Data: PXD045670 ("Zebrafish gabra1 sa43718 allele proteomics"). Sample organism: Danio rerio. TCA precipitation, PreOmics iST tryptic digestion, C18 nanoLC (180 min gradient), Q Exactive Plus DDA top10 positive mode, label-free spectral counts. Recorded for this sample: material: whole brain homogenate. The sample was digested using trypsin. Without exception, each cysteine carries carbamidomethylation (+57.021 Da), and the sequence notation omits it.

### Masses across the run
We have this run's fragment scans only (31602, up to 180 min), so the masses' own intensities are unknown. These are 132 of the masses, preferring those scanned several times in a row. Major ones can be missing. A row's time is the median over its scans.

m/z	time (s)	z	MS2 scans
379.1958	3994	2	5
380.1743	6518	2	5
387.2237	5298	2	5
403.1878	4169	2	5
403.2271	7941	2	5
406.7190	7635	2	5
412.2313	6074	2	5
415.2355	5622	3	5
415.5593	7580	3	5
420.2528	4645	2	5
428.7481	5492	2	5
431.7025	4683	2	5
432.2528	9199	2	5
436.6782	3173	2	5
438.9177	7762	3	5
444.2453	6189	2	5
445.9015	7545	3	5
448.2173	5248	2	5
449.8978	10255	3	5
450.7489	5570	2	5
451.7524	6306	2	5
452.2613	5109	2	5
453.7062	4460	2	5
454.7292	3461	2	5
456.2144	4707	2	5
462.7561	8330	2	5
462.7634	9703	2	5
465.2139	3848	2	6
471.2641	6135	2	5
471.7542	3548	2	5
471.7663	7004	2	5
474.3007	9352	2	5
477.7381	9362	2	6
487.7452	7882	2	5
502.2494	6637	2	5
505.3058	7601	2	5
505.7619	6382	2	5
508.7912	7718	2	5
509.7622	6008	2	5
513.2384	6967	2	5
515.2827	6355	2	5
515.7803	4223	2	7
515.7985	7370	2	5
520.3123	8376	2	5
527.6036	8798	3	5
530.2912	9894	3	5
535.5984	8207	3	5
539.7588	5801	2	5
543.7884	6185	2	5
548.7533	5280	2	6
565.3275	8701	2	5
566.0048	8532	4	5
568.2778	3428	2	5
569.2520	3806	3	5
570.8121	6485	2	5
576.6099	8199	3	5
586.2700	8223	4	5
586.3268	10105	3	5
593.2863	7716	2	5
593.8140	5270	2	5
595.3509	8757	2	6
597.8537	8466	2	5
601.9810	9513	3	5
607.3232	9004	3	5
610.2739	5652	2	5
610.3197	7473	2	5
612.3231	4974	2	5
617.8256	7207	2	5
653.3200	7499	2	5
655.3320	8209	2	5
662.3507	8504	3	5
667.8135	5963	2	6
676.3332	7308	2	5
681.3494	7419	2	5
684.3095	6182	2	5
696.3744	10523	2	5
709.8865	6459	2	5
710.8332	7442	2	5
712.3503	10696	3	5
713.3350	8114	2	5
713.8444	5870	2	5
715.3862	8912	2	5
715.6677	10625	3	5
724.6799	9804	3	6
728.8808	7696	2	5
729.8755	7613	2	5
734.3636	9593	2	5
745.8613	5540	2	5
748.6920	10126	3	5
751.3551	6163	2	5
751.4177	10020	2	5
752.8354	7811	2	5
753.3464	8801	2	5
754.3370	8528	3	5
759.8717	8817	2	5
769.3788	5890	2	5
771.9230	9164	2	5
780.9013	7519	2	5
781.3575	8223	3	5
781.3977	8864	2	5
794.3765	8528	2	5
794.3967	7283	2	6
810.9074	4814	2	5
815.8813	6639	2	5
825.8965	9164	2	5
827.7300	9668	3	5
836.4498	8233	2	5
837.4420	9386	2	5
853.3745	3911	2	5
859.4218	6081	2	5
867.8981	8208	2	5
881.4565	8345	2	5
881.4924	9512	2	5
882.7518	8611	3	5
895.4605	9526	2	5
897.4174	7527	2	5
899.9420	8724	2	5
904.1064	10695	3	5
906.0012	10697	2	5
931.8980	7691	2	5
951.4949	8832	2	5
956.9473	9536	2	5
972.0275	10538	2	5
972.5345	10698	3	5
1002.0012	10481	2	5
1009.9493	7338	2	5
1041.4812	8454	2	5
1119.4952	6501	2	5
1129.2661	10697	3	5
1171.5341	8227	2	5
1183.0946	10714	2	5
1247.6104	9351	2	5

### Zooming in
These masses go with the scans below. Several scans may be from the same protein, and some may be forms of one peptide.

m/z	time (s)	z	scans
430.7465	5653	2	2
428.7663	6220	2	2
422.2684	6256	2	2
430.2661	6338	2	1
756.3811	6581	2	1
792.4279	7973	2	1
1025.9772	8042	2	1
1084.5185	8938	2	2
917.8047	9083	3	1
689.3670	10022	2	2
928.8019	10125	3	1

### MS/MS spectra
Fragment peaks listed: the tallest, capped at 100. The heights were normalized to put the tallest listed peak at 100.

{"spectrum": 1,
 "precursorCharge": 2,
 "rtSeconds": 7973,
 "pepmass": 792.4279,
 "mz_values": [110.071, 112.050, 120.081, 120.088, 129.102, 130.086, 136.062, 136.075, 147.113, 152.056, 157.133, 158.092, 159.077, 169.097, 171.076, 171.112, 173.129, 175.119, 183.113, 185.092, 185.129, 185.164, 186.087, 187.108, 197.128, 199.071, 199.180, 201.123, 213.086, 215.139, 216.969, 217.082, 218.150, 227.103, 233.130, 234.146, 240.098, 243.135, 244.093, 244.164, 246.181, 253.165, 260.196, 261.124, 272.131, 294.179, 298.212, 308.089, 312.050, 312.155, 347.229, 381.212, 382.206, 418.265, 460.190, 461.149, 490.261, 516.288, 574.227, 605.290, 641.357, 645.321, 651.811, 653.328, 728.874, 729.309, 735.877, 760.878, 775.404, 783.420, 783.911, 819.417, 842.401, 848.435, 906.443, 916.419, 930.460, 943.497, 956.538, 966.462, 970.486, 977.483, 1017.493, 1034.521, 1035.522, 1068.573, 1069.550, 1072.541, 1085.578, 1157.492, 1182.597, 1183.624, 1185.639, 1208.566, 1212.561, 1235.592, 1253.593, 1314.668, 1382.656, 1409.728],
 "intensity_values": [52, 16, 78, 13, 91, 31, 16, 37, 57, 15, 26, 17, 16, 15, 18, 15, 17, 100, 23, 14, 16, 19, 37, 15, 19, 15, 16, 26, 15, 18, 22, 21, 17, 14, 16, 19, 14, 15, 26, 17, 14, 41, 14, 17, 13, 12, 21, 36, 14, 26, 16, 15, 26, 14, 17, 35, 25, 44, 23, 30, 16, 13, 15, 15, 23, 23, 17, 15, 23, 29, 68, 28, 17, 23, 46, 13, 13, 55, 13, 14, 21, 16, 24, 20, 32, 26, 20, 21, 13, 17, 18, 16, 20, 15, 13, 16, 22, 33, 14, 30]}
Ion assignments:
- y1, 175.119
- y4, 516.288
- y5, 645.321
- y8, 943.497
- y9, 1072.541
- y10, 1185.639
- y11, 1314.668
- y12^2+, 735.877
- b5, 641.357
- b9, 1068.573
- b10, 1182.597
- b12, 1409.728
- y1-NH3, 158.092
- y2-NH3, 272.131
- b2-NH3, 253.165
- b3-NH3, 382.206
- prec-H2O^2+, 783.420
- prec-NH3^2+, 783.911
ID: IRELEGQLENLNR
ID confidence: very high
Protein: Nucleoprotein TPR (tprb, Q5RI09)
Probably mixed in: ESFNEEDSEVALSK, 2+, precursor 792.36. Ions: y1 147.113, b2 217.082, y2 234.146, y3 347.229, y4 418.265, y8 848.435, y9 977.483

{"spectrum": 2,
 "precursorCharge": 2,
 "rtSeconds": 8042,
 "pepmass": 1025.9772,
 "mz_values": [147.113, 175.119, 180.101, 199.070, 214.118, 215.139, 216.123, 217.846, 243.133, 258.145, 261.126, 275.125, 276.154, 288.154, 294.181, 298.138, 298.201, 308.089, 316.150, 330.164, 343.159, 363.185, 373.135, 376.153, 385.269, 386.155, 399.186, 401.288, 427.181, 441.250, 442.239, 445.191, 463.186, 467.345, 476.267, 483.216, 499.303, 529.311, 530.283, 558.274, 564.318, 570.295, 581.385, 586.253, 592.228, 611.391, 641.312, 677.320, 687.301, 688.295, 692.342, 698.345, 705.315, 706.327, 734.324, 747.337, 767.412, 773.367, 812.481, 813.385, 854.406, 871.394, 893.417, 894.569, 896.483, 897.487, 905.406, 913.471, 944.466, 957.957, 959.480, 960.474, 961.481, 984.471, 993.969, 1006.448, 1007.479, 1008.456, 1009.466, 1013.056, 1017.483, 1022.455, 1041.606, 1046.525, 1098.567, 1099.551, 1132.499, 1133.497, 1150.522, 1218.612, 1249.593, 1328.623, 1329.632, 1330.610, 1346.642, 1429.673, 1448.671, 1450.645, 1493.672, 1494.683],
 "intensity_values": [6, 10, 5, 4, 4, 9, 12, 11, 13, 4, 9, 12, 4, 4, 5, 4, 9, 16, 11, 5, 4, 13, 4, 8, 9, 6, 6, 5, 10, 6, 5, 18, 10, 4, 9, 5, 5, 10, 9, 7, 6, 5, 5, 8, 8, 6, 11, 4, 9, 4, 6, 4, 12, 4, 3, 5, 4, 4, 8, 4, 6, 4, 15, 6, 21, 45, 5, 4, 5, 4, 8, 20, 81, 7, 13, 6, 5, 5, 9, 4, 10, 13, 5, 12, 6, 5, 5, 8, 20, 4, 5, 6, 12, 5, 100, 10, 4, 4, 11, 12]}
Ion assignments:
- y1, 147.113
- y2, 276.154
- y3, 363.185
- y4, 476.267
- y6, 692.342
- y8, 893.417
- y9, 1022.455
- y10, 1150.522
- y11, 1249.593
- y12, 1346.642
- y13, 1493.672
- y13^2+, 747.337
- b2, 243.133
- b3, 330.164
- b4, 445.191
- b5, 558.274
- b6, 705.315
- y2-H2O, 258.145
- y10-H2O, 1132.499
- y10-NH3, 1133.497
- y12-H2O, 1328.623
- y13-CH4SO, 1429.673
- b4-H2O, 427.181
- b6-CH4SO, 641.312
- b6-H2O, 687.301
- a2, 215.139
- a5, 530.283
- prec-CH4SO^2+, 993.969
- int SDI-H2O, 298.138
- int SDI, 316.150
- int DIM[+15.9949], 376.153
- int SDIM[+15.9949], 463.186
- y13 iso1, 1494.683
ID: LESDIM[+15.9949]PVQESNSELSEK
ID confidence: very high
Protein: Nucleoprotein TPR (tprb, Q5RI09)

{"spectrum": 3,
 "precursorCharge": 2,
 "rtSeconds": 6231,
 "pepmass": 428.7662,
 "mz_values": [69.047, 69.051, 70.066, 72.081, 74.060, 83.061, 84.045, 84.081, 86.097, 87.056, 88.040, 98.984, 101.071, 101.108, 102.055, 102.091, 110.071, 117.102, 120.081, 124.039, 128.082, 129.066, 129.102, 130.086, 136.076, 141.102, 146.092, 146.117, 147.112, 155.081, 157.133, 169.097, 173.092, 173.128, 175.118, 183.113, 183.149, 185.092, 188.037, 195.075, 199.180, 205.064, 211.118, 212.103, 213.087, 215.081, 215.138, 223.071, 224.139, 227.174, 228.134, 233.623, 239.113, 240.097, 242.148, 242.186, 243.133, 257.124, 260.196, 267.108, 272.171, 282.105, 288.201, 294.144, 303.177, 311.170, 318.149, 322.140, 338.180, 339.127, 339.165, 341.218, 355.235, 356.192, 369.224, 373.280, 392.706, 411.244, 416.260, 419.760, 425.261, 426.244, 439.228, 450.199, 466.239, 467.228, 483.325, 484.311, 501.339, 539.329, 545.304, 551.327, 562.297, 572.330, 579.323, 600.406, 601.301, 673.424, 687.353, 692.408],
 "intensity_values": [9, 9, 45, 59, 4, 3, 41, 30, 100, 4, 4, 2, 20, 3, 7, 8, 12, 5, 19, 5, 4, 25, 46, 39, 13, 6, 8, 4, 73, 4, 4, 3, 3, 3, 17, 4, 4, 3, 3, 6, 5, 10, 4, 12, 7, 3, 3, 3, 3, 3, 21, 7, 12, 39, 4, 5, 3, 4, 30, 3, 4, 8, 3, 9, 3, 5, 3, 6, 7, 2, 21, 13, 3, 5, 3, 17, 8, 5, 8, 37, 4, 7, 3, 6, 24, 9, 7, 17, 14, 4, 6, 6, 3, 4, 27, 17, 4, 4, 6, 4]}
Ion assignments:
- y1, 147.112
- y2, 260.196
- y3, 373.280
- y4, 501.339
- y5, 600.406
- b2, 257.124
- b3, 356.192
- y1-H2O, 129.102
- y1-NH3, 130.086
- y2-H2O, 242.186
- y4-H2O, 483.325
- y4-NH3, 484.311
- b2-H2O, 239.113
- b2-NH3, 240.097
- b3-H2O, 338.180
- b3-NH3, 339.165
- b4-H2O, 466.239
- b4-NH3, 467.228
- b5-H2O, 579.323
- b6-H2O, 692.408
- a1, 101.071
- prec-H2O^2+, 419.760
- int LL-CO, 199.180
- int LL, 227.174
- int QV, 228.134
- int QL, 242.148
- int VQL, 341.218
- int QLL, 355.235
- imm. V, 72.081
- imm. Q-NH3, 84.045
- imm. K-NH3, 84.081
- imm. L/I, 86.097
- imm. K, 101.108
ID: QQVQLLK
ID confidence: very high
Protein: Aminoacyl tRNA synthase complex-interacting multifunctional protein 1a (aimp1a, Q0P3U2)

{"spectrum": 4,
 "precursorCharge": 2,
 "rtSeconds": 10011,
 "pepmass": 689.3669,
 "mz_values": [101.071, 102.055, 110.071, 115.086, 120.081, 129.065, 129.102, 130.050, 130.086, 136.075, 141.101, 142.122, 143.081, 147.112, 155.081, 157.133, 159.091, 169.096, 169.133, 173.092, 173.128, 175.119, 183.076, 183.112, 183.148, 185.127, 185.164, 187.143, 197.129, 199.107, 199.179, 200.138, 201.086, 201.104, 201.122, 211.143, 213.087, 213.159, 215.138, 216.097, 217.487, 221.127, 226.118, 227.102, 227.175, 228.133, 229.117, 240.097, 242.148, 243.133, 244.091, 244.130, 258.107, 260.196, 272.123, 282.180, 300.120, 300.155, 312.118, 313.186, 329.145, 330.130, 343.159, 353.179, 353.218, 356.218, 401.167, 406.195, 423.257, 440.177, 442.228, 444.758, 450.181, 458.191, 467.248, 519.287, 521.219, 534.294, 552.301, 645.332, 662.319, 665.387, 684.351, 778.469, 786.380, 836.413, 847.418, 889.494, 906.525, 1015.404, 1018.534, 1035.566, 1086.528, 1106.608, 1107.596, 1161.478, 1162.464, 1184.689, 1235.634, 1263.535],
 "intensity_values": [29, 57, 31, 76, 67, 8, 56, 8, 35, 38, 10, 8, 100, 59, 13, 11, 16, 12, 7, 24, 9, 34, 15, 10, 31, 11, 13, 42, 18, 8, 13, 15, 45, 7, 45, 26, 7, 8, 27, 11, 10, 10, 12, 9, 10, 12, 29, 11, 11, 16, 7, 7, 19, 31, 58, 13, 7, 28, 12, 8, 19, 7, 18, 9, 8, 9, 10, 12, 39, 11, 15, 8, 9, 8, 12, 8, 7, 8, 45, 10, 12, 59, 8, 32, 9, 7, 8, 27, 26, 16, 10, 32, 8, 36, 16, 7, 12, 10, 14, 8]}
Ion assignments:
- y1, 147.112
- y2, 260.196
- y3, 423.257
- y4, 552.301
- y5, 665.387
- y6, 778.469
- y7, 906.525
- y8, 1035.566
- y9, 1106.608
- b2, 143.081
- b3, 272.123
- b4, 343.159
- y1-H2O, 129.102
- y1-NH3, 130.086
- y4-H2O, 534.294
- y7-NH3, 889.494
- y7-H2O^2+, 444.758
- y8-NH3, 1018.534
- y11-NH3^2+, 645.332
- a2, 115.086
- a3, 244.130
- int EAE-H2O, 312.118
- int AEQ, 329.145
- int EAE, 330.130
- int IIE, 356.218
- int AEAE, 401.167
- int IEY, 406.195
- int AEQI, 442.228
- imm. Q, 101.071
- imm. E, 102.055
- imm. Y, 136.075
ID: AAEAEQIIEYLK
ID confidence: very high
Protein: Aminoacyl tRNA synthase complex-interacting multifunctional protein 1a (aimp1a, Q0P3U2)

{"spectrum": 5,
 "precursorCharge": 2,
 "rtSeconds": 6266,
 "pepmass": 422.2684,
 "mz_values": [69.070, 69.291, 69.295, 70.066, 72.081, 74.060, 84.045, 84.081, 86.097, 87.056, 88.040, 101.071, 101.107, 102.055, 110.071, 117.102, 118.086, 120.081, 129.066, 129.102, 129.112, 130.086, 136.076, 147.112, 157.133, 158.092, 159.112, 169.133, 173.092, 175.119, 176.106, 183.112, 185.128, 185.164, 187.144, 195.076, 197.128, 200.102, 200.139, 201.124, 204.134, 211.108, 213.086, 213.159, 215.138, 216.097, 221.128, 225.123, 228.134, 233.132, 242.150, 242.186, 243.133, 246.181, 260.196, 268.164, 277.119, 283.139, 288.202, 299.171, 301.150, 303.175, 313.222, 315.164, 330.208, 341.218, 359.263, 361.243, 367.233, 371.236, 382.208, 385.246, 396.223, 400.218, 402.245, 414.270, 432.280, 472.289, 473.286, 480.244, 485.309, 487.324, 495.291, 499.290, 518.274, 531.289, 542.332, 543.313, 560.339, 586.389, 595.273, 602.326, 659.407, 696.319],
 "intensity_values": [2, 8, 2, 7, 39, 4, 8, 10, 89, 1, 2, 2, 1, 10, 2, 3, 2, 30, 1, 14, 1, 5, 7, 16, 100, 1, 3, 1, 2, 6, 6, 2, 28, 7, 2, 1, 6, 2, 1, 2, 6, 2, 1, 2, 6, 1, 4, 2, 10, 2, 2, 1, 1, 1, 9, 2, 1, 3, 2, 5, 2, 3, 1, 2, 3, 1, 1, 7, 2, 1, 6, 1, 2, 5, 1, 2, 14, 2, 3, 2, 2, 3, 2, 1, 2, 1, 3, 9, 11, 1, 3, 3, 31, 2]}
Ion assignments:
- y1, 147.112
- y2, 260.196
- y3, 361.243
- y4, 432.280
- y5, 560.339
- y6, 659.407
- y6^2+, 330.208
- b2, 185.128
- y1-H2O, 129.102
- y1-NH3, 130.086
- y2-H2O, 242.186
- y4-H2O, 414.270
- y5-H2O, 542.332
- y5-NH3, 543.313
- a2, 157.133
- int AT, 173.092
- int IV-CO, 185.164
- int TL-CO, 187.144
- int TL-H2O, 197.128
- int QA, 200.102
- int VQ-CO, 200.139
- int IV, 213.159
- int TL, 215.138
- int VQ, 228.134
- int QAT-H2O, 283.139
- int VQA, 299.171
- int QAT, 301.150
- int IVQ, 341.218
- int VQAT, 400.218
- imm. V, 72.081
- imm. T, 74.060
- imm. Q-NH3, 84.045
- imm. K-NH3, 84.081
- imm. L/I, 86.097
- imm. Q, 101.071
- imm. K, 101.107
ID: AIVQATLK
ID confidence: very high
Protein: Aminoacyl tRNA synthase complex-interacting multifunctional protein 1a (aimp1a, Q0P3U2)

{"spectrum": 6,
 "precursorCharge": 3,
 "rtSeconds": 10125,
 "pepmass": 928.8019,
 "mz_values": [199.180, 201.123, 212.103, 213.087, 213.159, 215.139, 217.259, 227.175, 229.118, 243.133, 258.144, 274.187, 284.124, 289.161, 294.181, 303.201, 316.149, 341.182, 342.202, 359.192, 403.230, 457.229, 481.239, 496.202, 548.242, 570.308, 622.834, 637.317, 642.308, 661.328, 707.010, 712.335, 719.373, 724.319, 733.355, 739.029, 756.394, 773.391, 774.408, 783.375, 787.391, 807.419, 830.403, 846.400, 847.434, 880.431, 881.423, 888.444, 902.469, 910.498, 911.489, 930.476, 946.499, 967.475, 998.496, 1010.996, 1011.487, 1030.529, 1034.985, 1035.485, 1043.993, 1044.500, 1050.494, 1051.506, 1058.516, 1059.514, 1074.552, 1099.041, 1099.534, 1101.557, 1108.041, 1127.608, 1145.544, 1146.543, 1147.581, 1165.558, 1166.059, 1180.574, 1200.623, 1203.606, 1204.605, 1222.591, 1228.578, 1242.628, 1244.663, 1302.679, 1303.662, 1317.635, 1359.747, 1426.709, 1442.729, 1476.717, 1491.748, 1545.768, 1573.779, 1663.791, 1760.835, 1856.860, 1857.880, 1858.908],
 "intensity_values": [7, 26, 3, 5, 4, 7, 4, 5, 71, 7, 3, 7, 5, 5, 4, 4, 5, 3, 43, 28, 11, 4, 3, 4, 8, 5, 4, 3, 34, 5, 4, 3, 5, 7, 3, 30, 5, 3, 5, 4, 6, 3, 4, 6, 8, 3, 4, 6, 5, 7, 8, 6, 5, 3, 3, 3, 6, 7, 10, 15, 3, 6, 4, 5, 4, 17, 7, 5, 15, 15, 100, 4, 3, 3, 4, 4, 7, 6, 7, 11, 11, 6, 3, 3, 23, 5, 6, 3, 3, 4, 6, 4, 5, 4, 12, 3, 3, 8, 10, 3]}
Ion assignments:
- y3, 359.192
- y6, 642.308
- y8, 846.400
- y11, 1222.591
- y13, 1491.748
- y15, 1663.791
- y19^2+, 967.475
- y20^2+, 1010.996
- y21^2+, 1059.514
- y22^2+, 1108.041
- y23^2+, 1165.558
- b2, 229.118
- b3, 342.202
- b5, 570.308
- b20^2+, 998.496
- y3-H2O, 341.182
- y12-H2O, 1317.635
- y18-H2O, 1858.908
- y21-H2O^2+, 1050.494
- y22-H2O^2+, 1099.041
- y22-NH3^2+, 1099.534
- b16-NH3, 1545.768
- b16-NH3^2+, 773.391
- b24-H2O^2+, 1204.605
- a2, 201.123
- int IL-CO, 199.180
- int DP, 213.087
- int IT, 215.139
- int IL, 227.175
- int EI, 243.133
- int PGE, 284.124
- int PPSGAA, 481.239
- int PGEPD, 496.202
- y23^2+ iso1, 1166.059
ID: VEILDPPSGAAAGDRITFQGFPGEPDK
ID confidence: very high
Protein: Aminoacyl tRNA synthase complex-interacting multifunctional protein 1a (aimp1a, Q0P3U2)

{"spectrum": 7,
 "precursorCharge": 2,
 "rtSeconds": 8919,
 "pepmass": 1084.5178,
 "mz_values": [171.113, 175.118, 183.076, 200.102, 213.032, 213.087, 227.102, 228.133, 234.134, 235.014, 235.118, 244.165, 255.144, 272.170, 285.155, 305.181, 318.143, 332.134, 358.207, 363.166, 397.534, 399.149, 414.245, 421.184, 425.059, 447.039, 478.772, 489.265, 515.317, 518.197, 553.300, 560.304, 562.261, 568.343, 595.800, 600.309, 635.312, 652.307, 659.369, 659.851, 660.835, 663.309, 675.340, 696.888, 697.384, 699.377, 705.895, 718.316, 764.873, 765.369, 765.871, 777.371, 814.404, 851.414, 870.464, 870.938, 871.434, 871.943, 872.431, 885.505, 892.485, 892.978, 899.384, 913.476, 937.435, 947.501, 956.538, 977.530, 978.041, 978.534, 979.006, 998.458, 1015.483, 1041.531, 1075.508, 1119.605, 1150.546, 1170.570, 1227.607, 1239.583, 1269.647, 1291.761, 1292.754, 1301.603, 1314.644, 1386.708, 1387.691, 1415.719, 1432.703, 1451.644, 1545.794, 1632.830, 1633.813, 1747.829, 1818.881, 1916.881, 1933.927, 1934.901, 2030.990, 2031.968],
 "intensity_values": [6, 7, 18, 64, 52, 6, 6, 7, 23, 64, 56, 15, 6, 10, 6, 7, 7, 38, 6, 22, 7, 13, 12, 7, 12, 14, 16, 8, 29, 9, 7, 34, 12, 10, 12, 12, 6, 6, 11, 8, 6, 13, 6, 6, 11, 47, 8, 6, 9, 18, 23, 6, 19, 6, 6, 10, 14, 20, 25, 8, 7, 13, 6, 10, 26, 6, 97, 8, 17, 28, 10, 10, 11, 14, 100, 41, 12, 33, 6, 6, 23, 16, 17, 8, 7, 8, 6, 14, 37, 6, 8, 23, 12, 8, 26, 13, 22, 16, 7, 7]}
Ion assignments:
- y1, 175.118
- y2, 272.170
- y4, 414.245
- y6, 600.309
- y7, 699.377
- y8, 814.404
- y9, 913.476
- y10, 1041.531
- y11, 1170.570
- y12, 1269.647
- y13, 1432.703
- y14, 1545.794
- y15, 1632.830
- y16, 1747.829
- y17, 1818.881
- y18, 1933.927
- y19, 2030.990
- b2, 235.118
- b4, 421.184
- b8, 899.384
- b9, 998.458
- y2-NH3, 255.144
- y14-NH3^2+, 764.873
- y18-NH3, 1916.881
- b3-H2O, 332.134
- b5-H2O, 518.197
- b7-H2O, 718.316
- b13-H2O, 1451.644
- prec-H2O^2+, 1075.508
- int PDAD, 399.149
ID: HPDADSLYVEQVDVGEAAPR
ID confidence: very high
Protein: Aminoacyl tRNA synthase complex-interacting multifunctional protein 1a (aimp1a, Q0P3U2)

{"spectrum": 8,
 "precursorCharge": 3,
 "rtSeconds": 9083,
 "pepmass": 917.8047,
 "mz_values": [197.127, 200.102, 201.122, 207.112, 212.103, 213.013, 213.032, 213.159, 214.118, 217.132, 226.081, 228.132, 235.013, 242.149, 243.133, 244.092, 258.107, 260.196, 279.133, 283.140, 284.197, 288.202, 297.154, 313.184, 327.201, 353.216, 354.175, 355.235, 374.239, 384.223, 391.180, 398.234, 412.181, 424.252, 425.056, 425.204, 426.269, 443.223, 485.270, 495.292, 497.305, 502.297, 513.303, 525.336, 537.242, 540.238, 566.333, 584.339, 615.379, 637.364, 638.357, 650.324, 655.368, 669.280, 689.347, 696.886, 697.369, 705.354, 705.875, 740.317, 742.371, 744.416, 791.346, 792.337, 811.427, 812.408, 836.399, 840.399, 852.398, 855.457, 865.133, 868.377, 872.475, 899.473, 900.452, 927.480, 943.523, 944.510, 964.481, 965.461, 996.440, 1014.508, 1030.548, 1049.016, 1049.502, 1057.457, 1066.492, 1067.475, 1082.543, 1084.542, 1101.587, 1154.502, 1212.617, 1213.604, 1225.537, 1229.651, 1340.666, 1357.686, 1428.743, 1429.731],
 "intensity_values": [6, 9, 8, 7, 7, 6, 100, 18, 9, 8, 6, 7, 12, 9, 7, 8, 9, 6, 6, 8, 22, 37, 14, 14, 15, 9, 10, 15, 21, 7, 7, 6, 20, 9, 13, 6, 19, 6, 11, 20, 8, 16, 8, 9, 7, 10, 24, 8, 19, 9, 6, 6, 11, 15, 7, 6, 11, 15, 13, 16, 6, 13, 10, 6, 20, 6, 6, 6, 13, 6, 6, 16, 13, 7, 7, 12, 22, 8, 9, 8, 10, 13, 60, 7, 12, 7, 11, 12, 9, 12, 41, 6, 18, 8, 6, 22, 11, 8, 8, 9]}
Ion assignments:
- y2, 260.196
- y3, 374.239
- y4, 502.297
- y5, 615.379
- y6, 744.416
- y7, 872.475
- y8, 943.523
- y9, 1030.548
- y10, 1101.587
- y11, 1229.651
- y12, 1357.686
- y13, 1428.743
- y19^2+, 1049.016
- y20^2+, 1084.542
- b2, 213.159
- b3, 284.197
- b4, 355.235
- b5, 426.269
- b6, 497.305
- b7, 584.339
- b8, 655.368
- y4-NH3, 485.270
- y7-NH3, 855.457
- y11-NH3, 1212.617
- y12-NH3, 1340.666
- y13-H2O^2+, 705.875
- b7-H2O, 566.333
- b8-H2O, 637.364
- int AAA, 214.118
- int VAA, 242.149
- int PAQ, 297.154
- int VAAA, 313.184
- int PAQD, 412.181
- int PAQDQ, 540.238
- int PAQDQE, 669.280
ID: LVAAAASAPAQDQEAQQASAQELQNLK
ID confidence: very high
Protein: Nucleoprotein TPR (tprb, Q5RI09)

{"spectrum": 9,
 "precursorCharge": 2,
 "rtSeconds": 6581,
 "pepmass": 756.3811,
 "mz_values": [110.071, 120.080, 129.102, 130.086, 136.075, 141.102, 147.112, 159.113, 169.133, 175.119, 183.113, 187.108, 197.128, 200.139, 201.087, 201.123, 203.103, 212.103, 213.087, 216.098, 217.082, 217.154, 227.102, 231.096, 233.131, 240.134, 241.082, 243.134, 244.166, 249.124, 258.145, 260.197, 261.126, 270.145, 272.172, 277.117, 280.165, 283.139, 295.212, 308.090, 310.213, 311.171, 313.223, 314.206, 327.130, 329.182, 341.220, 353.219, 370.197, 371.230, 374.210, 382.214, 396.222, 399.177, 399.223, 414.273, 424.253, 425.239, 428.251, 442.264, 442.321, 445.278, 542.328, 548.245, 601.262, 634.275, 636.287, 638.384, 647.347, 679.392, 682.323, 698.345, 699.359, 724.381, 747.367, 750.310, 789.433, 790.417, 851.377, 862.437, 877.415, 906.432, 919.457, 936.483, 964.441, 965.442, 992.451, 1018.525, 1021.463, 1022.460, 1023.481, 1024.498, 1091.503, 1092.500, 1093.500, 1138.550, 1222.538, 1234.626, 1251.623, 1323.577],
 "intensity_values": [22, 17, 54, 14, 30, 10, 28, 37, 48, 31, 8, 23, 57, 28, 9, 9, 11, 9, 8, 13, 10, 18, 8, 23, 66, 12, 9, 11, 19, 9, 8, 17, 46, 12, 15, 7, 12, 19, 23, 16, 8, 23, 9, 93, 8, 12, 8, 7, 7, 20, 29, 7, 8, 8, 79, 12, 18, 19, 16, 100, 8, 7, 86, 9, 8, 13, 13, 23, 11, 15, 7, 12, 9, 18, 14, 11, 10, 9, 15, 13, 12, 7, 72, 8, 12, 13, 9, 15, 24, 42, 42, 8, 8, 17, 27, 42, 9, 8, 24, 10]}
Ion assignments:
- y1, 147.112
- y2, 260.197
- y4, 445.278
- y5, 542.328
- y6, 679.392
- y8, 936.483
- y10, 1138.550
- y11, 1251.623
- b2, 261.126
- b3, 374.210
- y1-H2O, 129.102
- y1-NH3, 130.086
- y3-NH3, 371.230
- y4-NH3, 428.251
- y7-NH3, 790.417
- y8-NH3, 919.457
- y11-NH3, 1234.626
- b2-CH4SO, 197.128
- b3-CH4SO, 310.213
- b4-CH4SO, 425.239
- b8-CH4SO, 906.432
- a2, 233.131
- prec-CH4SO^2+, 724.381
- prec-H2O^2+, 747.367
- int PGQ, 283.139
- int PGQL, 396.222
- imm. H, 110.071
ID: M[+15.9949]LLDSEQHPGQLK
ID confidence: very high
Protein: Pyrroline-5-carboxylate reductase (pycr1b, F1RDD0)

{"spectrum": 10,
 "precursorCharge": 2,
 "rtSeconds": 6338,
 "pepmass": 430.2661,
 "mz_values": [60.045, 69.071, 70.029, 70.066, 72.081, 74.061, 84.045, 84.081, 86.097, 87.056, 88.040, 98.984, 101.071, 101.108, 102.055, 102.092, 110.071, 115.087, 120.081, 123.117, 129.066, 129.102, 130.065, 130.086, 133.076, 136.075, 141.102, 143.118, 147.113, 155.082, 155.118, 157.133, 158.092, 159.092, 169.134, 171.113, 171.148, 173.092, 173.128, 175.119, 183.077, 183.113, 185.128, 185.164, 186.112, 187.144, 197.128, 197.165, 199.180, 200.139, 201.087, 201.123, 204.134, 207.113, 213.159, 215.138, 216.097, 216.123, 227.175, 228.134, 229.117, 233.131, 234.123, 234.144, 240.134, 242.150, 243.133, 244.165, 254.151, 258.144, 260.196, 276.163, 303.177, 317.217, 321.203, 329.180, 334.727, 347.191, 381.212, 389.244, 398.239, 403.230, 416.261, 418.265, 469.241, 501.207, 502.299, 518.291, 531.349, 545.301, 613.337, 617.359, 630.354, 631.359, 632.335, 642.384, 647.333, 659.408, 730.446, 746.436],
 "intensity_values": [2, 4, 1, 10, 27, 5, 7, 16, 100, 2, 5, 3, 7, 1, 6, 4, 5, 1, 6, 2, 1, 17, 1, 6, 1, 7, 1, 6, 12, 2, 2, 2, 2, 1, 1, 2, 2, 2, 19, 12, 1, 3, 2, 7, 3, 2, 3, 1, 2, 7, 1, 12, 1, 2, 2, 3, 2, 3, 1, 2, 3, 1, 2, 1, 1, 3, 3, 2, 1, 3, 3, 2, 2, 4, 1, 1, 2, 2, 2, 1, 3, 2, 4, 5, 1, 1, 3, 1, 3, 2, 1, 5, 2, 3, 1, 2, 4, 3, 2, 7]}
Ion assignments:
- y1, 147.113
- y2, 260.196
- y3, 317.217
- y4, 418.265
- y5, 531.349
- y6, 659.408
- y7, 746.436
- b2, 201.123
- b3, 329.180
- y1-H2O, 129.102
- y1-NH3, 130.086
- y6-NH3, 642.384
- y6-H2O^2+, 321.203
- b2-H2O, 183.113
- a2, 173.128
- imm. S, 60.045
- imm. T, 74.061
- imm. Q-NH3, 84.045
- imm. K-NH3, 84.081
- imm. L/I, 86.097
- imm. Q, 101.071
- imm. K, 101.108
ID: ISQLTGIK
ID confidence: very high
Protein: Nucleoprotein TPR (tprb, Q5RI09)

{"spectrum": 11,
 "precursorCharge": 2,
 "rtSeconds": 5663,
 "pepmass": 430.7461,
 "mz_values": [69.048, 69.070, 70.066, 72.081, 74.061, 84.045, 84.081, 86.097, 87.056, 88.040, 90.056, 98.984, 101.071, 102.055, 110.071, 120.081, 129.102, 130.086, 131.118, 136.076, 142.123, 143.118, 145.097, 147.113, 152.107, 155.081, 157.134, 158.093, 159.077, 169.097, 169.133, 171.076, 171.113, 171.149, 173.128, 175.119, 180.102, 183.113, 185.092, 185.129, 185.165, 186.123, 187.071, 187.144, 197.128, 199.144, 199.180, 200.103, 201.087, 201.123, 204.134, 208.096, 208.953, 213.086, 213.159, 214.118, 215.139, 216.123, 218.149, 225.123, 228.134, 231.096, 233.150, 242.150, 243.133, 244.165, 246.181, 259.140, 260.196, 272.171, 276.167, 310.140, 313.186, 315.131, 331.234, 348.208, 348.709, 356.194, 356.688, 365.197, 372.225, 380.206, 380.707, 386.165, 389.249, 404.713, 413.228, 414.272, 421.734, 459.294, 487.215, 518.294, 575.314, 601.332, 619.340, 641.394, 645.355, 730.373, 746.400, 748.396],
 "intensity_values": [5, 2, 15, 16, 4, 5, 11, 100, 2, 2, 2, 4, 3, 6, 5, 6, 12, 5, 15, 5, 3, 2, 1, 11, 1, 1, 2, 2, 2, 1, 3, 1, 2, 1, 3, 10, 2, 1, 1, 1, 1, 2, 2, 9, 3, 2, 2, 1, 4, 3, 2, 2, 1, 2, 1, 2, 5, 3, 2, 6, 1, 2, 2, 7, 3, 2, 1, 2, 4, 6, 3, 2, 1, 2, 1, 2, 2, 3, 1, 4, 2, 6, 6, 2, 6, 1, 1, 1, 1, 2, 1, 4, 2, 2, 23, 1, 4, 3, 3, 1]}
Ion assignments:
- y1, 175.119
- y2, 276.167
- y3, 389.249
- y4, 518.294
- y5, 619.340
- b2, 242.150
- y1-NH3, 158.093
- y2-NH3, 259.140
- y3-NH3, 372.225
- y5-H2O, 601.332
- y6-NH3, 730.373
- y6-H2O^2+, 365.197
- b2-NH3, 225.123
- imm. T, 74.061
- imm. E-H2O, 84.045
- imm. L/I, 86.097
- imm. Q, 101.071
- imm. E, 102.055
ID: LQTELTR
ID confidence: very high
Protein: Nucleoprotein TPR (tprb, Q5RI09)

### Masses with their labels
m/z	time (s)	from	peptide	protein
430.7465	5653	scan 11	LQTELTR	tprb
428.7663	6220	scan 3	QQVQLLK	aimp1a
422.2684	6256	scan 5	AIVQATLK	aimp1a
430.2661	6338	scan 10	ISQLTGIK	tprb
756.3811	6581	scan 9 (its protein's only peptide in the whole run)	M[+15.9949]LLDSEQHPGQLK	pycr1b (rests on one peptide)
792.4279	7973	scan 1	IRELEGQLENLNR	tprb
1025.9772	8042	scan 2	LESDIM[+15.9949]PVQESNSELSEK	tprb
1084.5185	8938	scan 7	HPDADSLYVEQVDVGEAAPR	aimp1a
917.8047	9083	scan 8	LVAAAASAPAQDQEAQQASAQELQNLK	tprb
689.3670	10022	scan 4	AAEAEQIIEYLK	aimp1a
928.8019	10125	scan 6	VEILDPPSGAAAGDRITFQGFPGEPDK	aimp1a

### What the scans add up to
- Scans 1, 2, 8, 10 and 11: 5 peptides of Nucleoprotein TPR (tprb, Q5RI09). These scans cover residues 1303-1320, 1458-1484, 1494-1506, 1525-1531 and 1568-1575 of its 2352 residues.
- Scans 3, 4, 5, 6 and 7: 5 peptides of Aminoacyl tRNA synthase complex-interacting multifunctional protein 1a (aimp1a, Q0P3U2). These scans cover residues 24-42, 45-52, 171-190 and 239-265 of its 315 residues.